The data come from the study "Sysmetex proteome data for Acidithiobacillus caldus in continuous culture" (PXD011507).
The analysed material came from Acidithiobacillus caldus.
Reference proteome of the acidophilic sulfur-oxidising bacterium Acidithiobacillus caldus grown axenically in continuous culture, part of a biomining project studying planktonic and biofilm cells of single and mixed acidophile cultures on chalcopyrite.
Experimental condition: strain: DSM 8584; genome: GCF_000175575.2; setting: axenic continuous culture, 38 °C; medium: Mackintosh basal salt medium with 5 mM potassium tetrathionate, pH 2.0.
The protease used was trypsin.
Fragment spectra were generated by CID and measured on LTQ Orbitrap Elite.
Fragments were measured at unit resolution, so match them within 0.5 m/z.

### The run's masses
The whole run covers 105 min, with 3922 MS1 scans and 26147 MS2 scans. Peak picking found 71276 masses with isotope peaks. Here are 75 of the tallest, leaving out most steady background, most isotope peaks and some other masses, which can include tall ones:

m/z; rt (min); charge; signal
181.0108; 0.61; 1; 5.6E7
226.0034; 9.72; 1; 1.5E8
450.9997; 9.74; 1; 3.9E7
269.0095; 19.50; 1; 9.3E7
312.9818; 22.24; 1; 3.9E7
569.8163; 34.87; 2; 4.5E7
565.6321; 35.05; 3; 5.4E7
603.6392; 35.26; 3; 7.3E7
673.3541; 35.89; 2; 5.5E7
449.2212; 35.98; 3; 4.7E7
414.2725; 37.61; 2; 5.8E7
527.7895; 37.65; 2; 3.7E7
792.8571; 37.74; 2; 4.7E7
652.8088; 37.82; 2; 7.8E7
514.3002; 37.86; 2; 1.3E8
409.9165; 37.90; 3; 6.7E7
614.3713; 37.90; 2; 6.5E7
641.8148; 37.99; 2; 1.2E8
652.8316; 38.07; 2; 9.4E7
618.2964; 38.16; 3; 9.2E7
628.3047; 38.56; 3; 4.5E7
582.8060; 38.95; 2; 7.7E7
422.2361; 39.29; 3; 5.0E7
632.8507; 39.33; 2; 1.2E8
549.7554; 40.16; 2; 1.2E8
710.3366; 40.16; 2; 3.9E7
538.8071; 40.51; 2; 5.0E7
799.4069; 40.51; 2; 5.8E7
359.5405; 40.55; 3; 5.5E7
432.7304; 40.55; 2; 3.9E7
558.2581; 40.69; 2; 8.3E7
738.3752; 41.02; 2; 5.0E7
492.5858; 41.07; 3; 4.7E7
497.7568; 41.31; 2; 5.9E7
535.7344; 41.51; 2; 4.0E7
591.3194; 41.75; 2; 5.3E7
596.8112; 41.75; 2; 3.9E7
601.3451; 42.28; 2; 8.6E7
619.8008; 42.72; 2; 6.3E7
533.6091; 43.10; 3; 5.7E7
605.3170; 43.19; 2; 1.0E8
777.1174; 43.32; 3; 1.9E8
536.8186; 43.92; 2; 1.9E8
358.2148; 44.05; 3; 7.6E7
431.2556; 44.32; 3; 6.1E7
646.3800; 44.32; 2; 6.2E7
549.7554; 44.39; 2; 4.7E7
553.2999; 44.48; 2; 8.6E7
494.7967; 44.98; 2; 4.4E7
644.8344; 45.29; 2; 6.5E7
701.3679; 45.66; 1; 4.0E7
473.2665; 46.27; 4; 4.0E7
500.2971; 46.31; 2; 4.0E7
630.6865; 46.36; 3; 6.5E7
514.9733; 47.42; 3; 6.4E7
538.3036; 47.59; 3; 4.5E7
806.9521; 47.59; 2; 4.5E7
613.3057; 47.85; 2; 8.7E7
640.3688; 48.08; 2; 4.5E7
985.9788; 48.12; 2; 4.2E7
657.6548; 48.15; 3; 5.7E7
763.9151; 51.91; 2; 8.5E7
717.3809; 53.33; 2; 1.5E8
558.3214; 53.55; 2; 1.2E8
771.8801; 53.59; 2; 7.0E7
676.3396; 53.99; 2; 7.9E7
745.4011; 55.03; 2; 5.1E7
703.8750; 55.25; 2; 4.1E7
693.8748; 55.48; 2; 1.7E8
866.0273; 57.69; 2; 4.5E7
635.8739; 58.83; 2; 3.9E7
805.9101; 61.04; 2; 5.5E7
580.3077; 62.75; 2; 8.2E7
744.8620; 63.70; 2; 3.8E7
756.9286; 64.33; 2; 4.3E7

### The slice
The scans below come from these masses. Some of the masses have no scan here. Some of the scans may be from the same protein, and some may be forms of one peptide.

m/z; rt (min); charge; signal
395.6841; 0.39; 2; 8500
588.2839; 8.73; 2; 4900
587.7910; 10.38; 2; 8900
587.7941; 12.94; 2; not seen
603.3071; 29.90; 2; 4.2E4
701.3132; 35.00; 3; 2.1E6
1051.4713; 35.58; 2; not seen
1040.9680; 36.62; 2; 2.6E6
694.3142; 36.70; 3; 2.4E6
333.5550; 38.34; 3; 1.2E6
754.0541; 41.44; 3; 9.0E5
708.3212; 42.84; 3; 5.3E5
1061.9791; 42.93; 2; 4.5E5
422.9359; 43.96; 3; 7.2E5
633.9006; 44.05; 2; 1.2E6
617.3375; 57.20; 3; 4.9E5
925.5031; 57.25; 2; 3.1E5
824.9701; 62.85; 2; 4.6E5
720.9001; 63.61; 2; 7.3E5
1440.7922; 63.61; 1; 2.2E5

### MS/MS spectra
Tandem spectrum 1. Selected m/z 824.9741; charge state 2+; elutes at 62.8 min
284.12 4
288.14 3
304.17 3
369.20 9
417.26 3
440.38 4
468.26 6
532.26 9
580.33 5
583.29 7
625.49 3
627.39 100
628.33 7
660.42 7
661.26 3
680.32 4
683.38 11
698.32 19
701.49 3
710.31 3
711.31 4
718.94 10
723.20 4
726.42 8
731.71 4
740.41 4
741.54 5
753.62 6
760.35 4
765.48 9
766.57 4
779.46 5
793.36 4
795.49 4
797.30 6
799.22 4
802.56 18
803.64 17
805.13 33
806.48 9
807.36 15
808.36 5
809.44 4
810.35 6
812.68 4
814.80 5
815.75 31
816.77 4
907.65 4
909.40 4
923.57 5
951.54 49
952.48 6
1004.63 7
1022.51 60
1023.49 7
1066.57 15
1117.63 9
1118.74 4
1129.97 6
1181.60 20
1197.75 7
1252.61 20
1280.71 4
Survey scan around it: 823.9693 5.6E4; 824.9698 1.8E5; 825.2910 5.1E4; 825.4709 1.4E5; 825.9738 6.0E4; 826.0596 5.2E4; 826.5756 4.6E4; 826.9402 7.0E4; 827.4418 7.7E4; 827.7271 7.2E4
Proposed peptide: VLALADDPQVPLLER
Confidence in the match: very strong, 99%
Fragment annotation:
284.12 b3+
304.17 y2+
369.20 a4+
417.26 y3+
440.38 a5+
468.26 b5+
583.29 b6+
627.39 y5+
628.33 y5+ isotope
680.32 b7-H2O+
683.38 y12++
698.32 b7+
718.94 y13++
726.42 y6+
795.49 b8+
815.75 precursor-H2O++
923.57 b9+
951.54 y8+
952.48 y8+ isotope
1004.63 b10-H2O+
1022.51 b10+
1023.49 b10+ isotope
1066.57 y9+
1181.60 y10+
1252.61 y11+

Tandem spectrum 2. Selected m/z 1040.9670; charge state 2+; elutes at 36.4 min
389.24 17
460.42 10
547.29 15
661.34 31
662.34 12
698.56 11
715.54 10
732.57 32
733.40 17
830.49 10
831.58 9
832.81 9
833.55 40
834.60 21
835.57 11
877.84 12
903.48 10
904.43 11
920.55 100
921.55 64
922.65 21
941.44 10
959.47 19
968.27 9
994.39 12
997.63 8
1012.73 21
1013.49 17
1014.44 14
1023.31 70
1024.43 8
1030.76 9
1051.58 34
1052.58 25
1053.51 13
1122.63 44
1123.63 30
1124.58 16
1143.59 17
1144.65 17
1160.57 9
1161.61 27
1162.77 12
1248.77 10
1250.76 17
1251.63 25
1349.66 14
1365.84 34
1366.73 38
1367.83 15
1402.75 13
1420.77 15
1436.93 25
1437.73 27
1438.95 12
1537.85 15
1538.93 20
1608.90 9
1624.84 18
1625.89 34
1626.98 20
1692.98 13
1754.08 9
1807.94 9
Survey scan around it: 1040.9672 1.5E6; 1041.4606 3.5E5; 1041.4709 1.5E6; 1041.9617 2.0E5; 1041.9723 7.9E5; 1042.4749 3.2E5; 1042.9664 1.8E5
Proposed peptide: ANAAQSTADQ(deam)AMSTANSANQK
Confidence in the match: strong, 90%
Other candidates: ANAAQ(deam)STADQAMSTANSANQK - very weak, 5%
The site of the modification is ambiguous.
Fragment annotation, assuming the first:
389.24 y3+
460.42 y4+
547.29 y5+
661.34 y6+
662.34 y6+ isotope
698.56 b8-NH3+
715.54 b8+
732.57 y7+
733.40 y7+ isotope
830.49 b9+
833.55 y8+
834.60 y8+ isotope
903.48 y9-NH3+
920.55 y9+
921.55 y9+ isotope
941.44 b10-H2O+
959.47 b10+
1051.58 y10+
1052.58 y10+ isotope
1122.63 y11+
1123.63 y11+ isotope
1143.59 b12-H2O+
1161.61 b12+
1162.77 b12+ isotope
1251.63 y12+
1349.66 b14+
1366.73 y13+
1367.83 y13+ isotope
1402.75 b15-H2O+
1420.77 b15+
1437.73 y14+
1625.89 y16+
1626.98 y16+ isotope

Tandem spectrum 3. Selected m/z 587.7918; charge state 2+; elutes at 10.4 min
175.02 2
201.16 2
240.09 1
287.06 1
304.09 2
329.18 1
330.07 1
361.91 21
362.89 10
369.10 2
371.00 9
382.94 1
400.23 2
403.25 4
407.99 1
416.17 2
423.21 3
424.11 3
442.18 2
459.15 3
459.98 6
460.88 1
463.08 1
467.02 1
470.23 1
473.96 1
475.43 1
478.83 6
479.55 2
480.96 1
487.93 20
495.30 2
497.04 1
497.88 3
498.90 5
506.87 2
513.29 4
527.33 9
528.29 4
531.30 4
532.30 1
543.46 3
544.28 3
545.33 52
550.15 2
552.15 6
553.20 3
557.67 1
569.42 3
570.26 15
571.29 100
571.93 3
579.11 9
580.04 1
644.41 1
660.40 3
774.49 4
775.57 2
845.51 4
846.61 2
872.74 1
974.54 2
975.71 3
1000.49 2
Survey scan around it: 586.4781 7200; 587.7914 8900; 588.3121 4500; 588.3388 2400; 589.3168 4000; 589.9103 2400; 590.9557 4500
Proposed peptide: AEEANEKVER
Confidence in the match: very strong, 99%
Fragment annotation:
175.02 y1+
201.16 b2+
403.25 y3+
487.93 y8++
513.29 y4-H2O+
531.30 y4+
532.30 y4+ isotope
579.11 precursor-H2O++
660.40 y5+
774.49 y6+
775.57 y6+ isotope
845.51 y7+
846.61 y7+ isotope
974.54 y8+
1000.49 b9+

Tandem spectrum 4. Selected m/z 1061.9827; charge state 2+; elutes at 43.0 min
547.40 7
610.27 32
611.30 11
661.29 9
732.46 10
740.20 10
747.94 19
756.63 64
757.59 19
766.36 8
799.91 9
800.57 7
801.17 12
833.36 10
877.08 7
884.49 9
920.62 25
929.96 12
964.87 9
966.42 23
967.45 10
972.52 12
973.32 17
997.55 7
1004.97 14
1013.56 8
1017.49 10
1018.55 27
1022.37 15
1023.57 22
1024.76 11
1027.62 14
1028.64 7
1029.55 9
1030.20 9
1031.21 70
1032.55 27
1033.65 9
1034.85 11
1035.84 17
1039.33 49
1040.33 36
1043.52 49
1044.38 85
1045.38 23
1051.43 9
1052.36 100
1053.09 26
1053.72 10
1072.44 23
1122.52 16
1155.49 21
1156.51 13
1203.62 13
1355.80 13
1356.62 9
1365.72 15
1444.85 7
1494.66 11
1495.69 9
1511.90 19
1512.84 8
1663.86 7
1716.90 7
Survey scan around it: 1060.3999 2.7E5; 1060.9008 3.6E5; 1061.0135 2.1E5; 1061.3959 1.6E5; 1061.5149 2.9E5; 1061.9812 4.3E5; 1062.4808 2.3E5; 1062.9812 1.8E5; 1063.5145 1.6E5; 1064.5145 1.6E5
Relative to scan 2, this peptide measures about 42.03 Da heavier. Shared peaks include that scan's y5+, y6+, y7+, y8+, y9+, y10+ and y11+. Moved by the same mass: that scan's b12+ to 1203.62.
Proposed peptide: (carb)-ANAAQSTADQAMSTANSANQK
Confidence in the match: strong, 85%
Other candidates: other - very weak, 15%
Fragment annotation:
547.40 y5+
661.29 y6+
732.46 y7+
740.20 b8-H2O+
833.36 y8+
877.08 y17++
920.62 y9+
1004.97 y20++
1051.43 y10+
1053.09 precursor-H2O++
1072.44 b11+
1122.52 y11+
1203.62 b12+
1365.72 y13+
1444.85 b15-H2O+
1663.86 b17+
1716.90 b18-H2O+

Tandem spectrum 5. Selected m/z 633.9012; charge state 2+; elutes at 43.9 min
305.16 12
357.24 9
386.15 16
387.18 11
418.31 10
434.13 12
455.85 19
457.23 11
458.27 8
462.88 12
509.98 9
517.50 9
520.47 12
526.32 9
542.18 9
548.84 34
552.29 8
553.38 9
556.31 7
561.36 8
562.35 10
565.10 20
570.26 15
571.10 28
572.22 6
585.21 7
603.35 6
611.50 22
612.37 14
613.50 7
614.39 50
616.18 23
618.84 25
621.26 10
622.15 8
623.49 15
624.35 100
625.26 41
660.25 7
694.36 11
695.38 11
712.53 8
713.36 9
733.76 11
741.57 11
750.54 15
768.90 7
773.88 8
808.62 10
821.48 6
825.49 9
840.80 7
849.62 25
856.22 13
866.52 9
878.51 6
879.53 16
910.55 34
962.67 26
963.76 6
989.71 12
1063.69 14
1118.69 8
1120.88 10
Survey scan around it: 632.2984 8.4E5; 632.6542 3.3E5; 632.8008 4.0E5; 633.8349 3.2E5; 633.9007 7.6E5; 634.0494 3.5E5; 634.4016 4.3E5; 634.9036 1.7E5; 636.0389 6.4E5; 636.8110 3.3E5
Proposed peptide: AAGARPLLVLTGK
Confidence in the match: strong, 85%
Other candidates: other - very weak, 15%
Fragment annotation:
305.16 y3+
418.31 y4+
517.50 y5+
750.54 b8+
840.80 y8+
849.62 b9+
962.67 b10+
963.76 b10+ isotope
1063.69 b11+
1120.88 b12+

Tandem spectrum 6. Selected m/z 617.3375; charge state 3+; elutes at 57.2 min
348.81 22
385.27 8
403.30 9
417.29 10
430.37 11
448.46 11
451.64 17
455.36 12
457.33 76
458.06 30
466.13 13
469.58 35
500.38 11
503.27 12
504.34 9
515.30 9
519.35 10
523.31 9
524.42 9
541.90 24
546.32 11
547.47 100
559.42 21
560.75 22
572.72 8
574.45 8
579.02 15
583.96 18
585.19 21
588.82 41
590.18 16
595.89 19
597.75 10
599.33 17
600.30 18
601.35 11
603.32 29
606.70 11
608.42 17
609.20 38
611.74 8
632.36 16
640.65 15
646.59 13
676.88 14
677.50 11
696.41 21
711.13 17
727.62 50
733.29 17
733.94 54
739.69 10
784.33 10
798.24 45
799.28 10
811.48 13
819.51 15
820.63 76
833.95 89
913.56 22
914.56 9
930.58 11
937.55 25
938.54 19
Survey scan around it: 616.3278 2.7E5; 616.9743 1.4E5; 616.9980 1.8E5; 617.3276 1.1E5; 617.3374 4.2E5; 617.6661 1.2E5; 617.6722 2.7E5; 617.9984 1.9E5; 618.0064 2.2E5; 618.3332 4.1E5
Proposed peptide: SPAEWRPIPGSLEAIAR
Confidence in the match: very strong, 99%
Fragment annotation:
385.27 b4+
430.37 y4+
457.33 y9++
469.58 b8++
546.32 b10++
559.42 y5+
588.82 y16+++
590.18 b11++
640.65 y12++
646.59 b12++
711.13 b13++
727.62 b6+
798.24 y14++
833.95 y15++
913.56 y9+
914.56 y9+ isotope
937.55 b8+
938.54 b8+ isotope

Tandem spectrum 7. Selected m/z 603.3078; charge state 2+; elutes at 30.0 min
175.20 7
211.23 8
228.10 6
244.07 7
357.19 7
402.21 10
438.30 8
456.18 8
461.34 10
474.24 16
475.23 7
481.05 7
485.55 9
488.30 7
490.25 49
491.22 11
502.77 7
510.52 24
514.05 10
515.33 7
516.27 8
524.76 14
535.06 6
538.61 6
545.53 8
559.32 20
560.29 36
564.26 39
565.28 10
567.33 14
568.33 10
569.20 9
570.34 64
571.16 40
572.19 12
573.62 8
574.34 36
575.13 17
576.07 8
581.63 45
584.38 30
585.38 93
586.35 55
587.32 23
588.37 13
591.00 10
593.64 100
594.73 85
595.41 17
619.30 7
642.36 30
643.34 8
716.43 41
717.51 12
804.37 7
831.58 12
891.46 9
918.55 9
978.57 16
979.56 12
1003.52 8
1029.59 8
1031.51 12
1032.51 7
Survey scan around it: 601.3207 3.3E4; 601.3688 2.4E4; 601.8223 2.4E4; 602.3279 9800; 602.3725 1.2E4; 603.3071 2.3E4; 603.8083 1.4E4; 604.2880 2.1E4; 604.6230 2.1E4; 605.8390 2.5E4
Proposed peptide: ARFDEANNIR
Confidence in the match: very strong, 99%
Fragment annotation:
175.20 y1+
211.23 b2-NH3+
228.10 b2+
357.19 b3-H2O+
402.21 y3+
490.25 b4+
491.22 b4+ isotope
516.27 y4+
619.30 b5+
716.43 y6+
717.51 y6+ isotope
804.37 b7+
831.58 y7+
918.55 b8+
978.57 y8+
979.56 y8+ isotope
1003.52 a9+
1031.51 b9+
1032.51 b9+ isotope

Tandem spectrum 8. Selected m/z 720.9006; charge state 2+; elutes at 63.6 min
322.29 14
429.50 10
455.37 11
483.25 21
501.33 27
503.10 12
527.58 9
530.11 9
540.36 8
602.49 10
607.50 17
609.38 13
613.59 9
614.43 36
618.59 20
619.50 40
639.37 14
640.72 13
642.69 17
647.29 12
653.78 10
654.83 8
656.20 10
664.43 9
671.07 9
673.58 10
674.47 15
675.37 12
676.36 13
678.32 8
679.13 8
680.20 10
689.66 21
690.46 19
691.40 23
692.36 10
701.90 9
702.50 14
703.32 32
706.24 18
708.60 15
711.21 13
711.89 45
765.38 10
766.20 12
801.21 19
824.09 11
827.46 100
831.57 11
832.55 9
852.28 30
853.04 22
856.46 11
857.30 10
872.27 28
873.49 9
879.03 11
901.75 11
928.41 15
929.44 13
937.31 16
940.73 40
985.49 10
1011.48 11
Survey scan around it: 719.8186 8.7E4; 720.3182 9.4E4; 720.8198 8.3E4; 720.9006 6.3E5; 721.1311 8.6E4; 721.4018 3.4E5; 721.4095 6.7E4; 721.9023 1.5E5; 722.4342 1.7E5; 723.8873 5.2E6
Proposed peptide: LLGMPEGEIAALAR
Confidence in the match: strong, 90%
Fragment annotation:
483.25 y5-H2O+
501.33 y5+
614.43 y6+
711.89 precursor-H2O++
827.46 b8+
940.73 b9+
1011.48 b10+

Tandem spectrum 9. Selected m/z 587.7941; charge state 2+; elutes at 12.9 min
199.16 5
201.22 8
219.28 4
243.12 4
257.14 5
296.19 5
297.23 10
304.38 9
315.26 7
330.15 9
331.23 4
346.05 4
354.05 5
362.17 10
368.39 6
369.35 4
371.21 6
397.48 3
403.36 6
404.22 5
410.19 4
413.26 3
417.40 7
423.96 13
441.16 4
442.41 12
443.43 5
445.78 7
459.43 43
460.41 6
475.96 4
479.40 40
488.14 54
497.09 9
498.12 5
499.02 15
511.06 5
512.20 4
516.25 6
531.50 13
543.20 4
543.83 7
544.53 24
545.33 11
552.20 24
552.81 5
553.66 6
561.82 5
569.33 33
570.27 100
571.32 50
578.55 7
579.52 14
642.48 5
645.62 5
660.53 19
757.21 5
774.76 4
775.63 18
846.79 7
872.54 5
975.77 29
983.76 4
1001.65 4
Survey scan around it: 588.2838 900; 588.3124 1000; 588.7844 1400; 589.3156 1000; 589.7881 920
Same precursor as scan 3, but 3 min later. The peaks in common include that scan's b2+, y3+, y4+, y5+ and y8++.
Proposed peptide: AEEANEKVER
Confidence in the match: very strong, 99%
Fragment annotation:
201.22 b2+
304.38 y2+
330.15 b3+
403.36 y3+
488.14 y8++
531.50 y4+
642.48 y5-H2O+
660.53 y5+

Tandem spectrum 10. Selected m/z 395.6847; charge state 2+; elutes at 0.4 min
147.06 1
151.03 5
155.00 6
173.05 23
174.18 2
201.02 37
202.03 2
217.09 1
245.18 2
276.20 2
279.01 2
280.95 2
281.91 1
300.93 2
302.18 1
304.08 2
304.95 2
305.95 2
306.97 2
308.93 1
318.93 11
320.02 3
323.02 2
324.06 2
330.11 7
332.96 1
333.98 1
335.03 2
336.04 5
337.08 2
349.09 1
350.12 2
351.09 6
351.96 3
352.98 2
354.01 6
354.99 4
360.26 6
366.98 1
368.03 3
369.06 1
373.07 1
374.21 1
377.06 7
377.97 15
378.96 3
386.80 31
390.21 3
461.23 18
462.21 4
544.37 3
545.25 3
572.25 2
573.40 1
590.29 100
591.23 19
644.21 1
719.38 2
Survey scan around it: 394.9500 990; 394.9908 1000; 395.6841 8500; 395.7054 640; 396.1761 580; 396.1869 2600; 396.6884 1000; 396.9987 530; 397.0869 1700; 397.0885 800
Against scan 3, the neutral mass is about 384.21 Da lighter. The peaks in common include that scan's b2+. Moved by the same mass: scan 3's y6+ to 390.21 (y3+ here), y7+ to 461.23 (y4+ here), y8+ to 590.29 (y5+ here).
Proposed peptide: AEEANEK
Confidence in the match: very strong, 99%
Fragment annotation:
173.05 a2+
201.02 b2+
330.11 b3+
360.26 y6++
386.80 precursor-H2O++
390.21 y3+
461.23 y4+
462.21 y4+ isotope
590.29 y5+
591.23 y5+ isotope
719.38 y6+

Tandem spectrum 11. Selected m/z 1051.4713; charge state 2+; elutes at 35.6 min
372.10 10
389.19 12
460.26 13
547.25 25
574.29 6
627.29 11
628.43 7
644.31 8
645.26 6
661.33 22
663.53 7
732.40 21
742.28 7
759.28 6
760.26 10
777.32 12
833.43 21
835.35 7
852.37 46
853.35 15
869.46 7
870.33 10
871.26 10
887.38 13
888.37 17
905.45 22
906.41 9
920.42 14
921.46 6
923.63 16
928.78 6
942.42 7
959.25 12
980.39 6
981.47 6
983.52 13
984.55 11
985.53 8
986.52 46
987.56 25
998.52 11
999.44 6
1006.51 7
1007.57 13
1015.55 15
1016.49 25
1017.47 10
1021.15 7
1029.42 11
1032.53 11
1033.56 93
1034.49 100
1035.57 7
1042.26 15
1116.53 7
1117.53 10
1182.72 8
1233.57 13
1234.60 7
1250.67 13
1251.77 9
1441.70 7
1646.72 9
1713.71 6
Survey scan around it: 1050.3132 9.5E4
Compared with scan 2, the neutral mass is about 21.01 Da heavier. The peaks in common include that scan's y3+, y4+, y5+, y6+, y7+, y8+ and y9+. Moved by the same mass: scan 2's b10+ to 980.39, y16+ to 1646.72.
Proposed peptide: ANAAQSTADQAMSTANSANQK and a sodium ion in place of a proton (+21.982 Da), position not fixed by the fragments
Confidence in the match: strong, 90%
Fragment annotation:
372.10 y3-NH3+
389.19 y3+
460.26 y4+
547.25 y5+
627.29 b7-NH3+
661.33 y6+
732.40 y7+
833.43 y8+
835.35 b9-NH3+
852.37 b9+
853.35 b9+ isotope
888.37 y17++
920.42 y9+
921.46 y9+ isotope
923.63 y18++
959.25 y19++
980.39 b10+
1033.56 b11-H2O+ or y10-H2O+
1034.49 y10-NH3+ or b11-NH3+
1233.57 y12-NH3+
1234.60 y12-NH3+ isotope
1250.67 y12+
1251.77 y12+ isotope
1646.72 y16+
1713.71 b18+

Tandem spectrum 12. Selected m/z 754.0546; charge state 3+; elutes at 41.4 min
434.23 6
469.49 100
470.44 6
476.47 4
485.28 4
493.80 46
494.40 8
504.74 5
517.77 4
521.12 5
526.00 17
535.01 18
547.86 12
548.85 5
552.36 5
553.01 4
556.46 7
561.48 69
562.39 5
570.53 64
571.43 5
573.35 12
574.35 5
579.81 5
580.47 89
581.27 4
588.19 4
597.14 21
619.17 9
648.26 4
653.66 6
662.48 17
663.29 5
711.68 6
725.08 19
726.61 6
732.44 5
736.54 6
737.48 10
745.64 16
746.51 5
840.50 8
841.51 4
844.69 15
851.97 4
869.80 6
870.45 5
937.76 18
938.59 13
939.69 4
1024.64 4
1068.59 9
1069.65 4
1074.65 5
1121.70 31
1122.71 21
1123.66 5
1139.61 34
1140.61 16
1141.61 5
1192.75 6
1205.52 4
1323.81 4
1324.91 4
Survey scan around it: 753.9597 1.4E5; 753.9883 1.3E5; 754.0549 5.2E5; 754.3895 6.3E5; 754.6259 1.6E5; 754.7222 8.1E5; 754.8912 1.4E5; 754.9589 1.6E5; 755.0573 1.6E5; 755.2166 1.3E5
Proposed peptide: MRPSSPPESVAPSPPAVPETAR
Confidence in the match: strong, 90%
Fragment annotation:
469.49 y9++
485.28 b9++
526.00 b10-H2O++
535.01 b10++
561.48 y11++
570.53 b11++
573.35 y5+
574.35 y5+ isotope
597.14 y12++
619.17 b12++
662.48 b13++
745.64 y15-H2O++
840.50 y8+
841.51 y8+ isotope
844.69 b17++
1024.64 y10+
1068.59 b10+
1069.65 b10+ isotope
1121.70 y11+
1122.71 y11+ isotope
1139.61 b11+
1140.61 b11+ isotope
1192.75 y12+
1323.81 b13+
1324.91 b13+ isotope

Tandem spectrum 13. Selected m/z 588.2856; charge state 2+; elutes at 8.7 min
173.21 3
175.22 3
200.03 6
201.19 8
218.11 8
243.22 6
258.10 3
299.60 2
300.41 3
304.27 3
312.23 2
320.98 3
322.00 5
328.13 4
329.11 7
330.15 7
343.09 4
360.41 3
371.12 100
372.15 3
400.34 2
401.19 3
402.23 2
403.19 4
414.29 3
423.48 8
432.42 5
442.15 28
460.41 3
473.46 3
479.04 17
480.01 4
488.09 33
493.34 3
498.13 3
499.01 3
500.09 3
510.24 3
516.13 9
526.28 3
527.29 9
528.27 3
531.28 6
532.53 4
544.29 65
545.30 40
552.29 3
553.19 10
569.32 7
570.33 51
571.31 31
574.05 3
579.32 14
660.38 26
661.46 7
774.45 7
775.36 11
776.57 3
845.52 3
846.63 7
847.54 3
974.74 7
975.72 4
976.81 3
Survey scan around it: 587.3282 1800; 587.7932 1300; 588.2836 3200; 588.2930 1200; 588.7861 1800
Compared with scan 9, this peptide measures about 0.98 Da heavier. Recurring here: scan 9's b2+, b3+, y2+, y3+, y4+, y5+ and y8++.
Proposed peptide: AEEAN(deam)EKVER
Confidence in the match: very strong, 98%
Fragment annotation:
173.21 a2+
175.22 y1+
201.19 b2+
304.27 y2+
312.23 b3-H2O+
330.15 b3+
401.19 b4+
403.19 y3+
423.48 y7++
488.09 y8++
498.13 b5-H2O+
516.13 b5+
531.28 y4+
553.19 y9++
579.32 precursor-H2O++
660.38 y5+
661.46 y5+ isotope
775.36 y6+

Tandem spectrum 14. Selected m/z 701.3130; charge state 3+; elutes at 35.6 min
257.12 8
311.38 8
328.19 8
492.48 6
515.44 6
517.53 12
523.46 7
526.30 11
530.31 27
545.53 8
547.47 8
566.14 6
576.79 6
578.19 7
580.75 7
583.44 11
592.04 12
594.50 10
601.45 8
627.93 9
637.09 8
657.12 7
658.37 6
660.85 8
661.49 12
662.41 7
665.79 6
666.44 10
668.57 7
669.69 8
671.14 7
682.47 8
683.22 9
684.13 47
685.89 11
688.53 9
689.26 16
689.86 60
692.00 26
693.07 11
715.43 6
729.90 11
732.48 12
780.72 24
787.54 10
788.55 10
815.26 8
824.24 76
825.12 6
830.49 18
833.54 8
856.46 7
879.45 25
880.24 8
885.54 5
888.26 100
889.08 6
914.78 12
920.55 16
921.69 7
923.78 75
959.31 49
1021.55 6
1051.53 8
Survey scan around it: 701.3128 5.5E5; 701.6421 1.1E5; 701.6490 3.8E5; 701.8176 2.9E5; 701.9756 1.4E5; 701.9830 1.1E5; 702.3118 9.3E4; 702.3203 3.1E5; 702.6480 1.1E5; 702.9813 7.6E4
Proposed peptide: unassigned

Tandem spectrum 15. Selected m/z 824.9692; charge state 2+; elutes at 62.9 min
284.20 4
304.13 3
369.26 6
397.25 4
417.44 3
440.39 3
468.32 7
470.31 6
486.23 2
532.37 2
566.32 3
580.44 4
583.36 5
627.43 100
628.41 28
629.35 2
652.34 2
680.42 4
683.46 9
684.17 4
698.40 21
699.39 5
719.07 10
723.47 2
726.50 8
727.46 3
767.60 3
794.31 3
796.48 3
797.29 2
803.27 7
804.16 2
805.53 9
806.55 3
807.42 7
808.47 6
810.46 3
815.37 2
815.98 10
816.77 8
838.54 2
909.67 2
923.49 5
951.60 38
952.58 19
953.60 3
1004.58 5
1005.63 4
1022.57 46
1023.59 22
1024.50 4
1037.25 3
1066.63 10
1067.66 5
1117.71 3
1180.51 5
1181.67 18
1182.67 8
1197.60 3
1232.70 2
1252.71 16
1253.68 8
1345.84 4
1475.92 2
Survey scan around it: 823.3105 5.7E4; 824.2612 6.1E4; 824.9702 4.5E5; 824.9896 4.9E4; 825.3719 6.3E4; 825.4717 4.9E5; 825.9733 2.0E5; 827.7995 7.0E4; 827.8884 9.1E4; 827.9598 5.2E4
Same precursor as scan 1 and at about the same time. Recurring here: that scan's y5+, y6+, y8+, y9+, y10+, y11+, y12++ and y13++.
Proposed peptide: VLALADDPQVPLLER
Confidence in the match: very strong, 99%
Fragment annotation:
284.20 b3+
304.13 y2+
369.26 a4+
397.25 b4+
440.39 a5+
468.32 b5+
583.36 b6+
627.43 y5+
628.41 y5+ isotope
680.42 b7-H2O+
683.46 y12++
698.40 b7+
699.39 b7+ isotope
719.07 y13++
726.50 y6+
727.46 y6+ isotope
815.98 precursor-H2O++
923.49 b9+
951.60 y8+
952.58 y8+ isotope
1004.58 b10-H2O+
1022.57 b10+
1023.59 b10+ isotope
1066.63 y9+
1067.66 y9+ isotope
1181.67 y10+
1182.67 y10+ isotope
1232.70 b12+
1252.71 y11+
1253.68 y11+ isotope
1345.84 b13+

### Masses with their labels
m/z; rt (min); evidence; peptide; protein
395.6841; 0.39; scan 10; AEEANEK; Lipoprotein (A0A1E7YZ59)
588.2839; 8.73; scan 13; AEEAN(deam)EKVER; Lipoprotein (A0A1E7YZ59)
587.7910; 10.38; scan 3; AEEANEKVER; Lipoprotein (A0A1E7YZ59)
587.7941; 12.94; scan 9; AEEANEKVER; Lipoprotein (A0A1E7YZ59)
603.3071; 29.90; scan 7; ARFDEANNIR; ppk
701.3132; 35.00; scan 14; no label; -
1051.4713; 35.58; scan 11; ANAAQSTADQAMSTANSANQK + a sodium ion in place of a proton (+21.982 Da) (site open); Lipoprotein (A0A1E7YZ59)
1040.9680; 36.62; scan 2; ANAAQSTADQ(deam)AMSTANSANQK (site uncertain); Lipoprotein (A0A1E7YZ59)
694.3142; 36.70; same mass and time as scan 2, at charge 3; ANAAQSTADQ(deam)AMSTANSANQK (site uncertain); Lipoprotein (A0A1E7YZ59)
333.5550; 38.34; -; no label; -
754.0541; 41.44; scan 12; MRPSSPPESVAPSPPAVPETAR; ppk
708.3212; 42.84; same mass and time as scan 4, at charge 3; (carb)-ANAAQSTADQAMSTANSANQK; Lipoprotein (A0A1E7YZ59)
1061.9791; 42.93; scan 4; (carb)-ANAAQSTADQAMSTANSANQK; Lipoprotein (A0A1E7YZ59)
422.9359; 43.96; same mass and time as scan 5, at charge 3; AAGARPLLVLTGK; D,D-heptose 1,7-bisphosphate phosphatase (A0A1E7YKH1)
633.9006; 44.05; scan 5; AAGARPLLVLTGK; D,D-heptose 1,7-bisphosphate phosphatase (A0A1E7YKH1)
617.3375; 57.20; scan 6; SPAEWRPIPGSLEAIAR; D,D-heptose 1,7-bisphosphate phosphatase (A0A1E7YKH1)
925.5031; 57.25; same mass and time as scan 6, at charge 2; SPAEWRPIPGSLEAIAR; D,D-heptose 1,7-bisphosphate phosphatase (A0A1E7YKH1)
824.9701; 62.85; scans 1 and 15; VLALADDPQVPLLER; ppk
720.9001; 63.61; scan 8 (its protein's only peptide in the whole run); LLGMPEGEIAALAR; Efflux transporter periplasmic adaptor subunit (A0A1E7YM81) (rests on one peptide)
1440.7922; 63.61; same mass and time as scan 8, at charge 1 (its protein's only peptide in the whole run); LLGMPEGEIAALAR; Efflux transporter periplasmic adaptor subunit (A0A1E7YM81) (rests on one peptide)

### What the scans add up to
- Scans 1, 7, 12 and 15: 3 peptides of Polyphosphate kinase (ppk, A0A1E7Z0M6). These scans cover residues 1-22, 46-60 and 428-437 of its 713 residues.
- Scans 2, 3, 4, 9, 10, 11 and 13: 3 peptides of Lipoprotein (BAE27_07900, A0A1E7YZ59). These scans cover residues 63-93 of its 101 residues.
- Scans 5 and 6: 2 peptides of D,D-heptose 1,7-bisphosphate phosphatase (BAE27_11930, A0A1E7YKH1). These scans cover residues 23-39 and 137-149 of its 178 residues.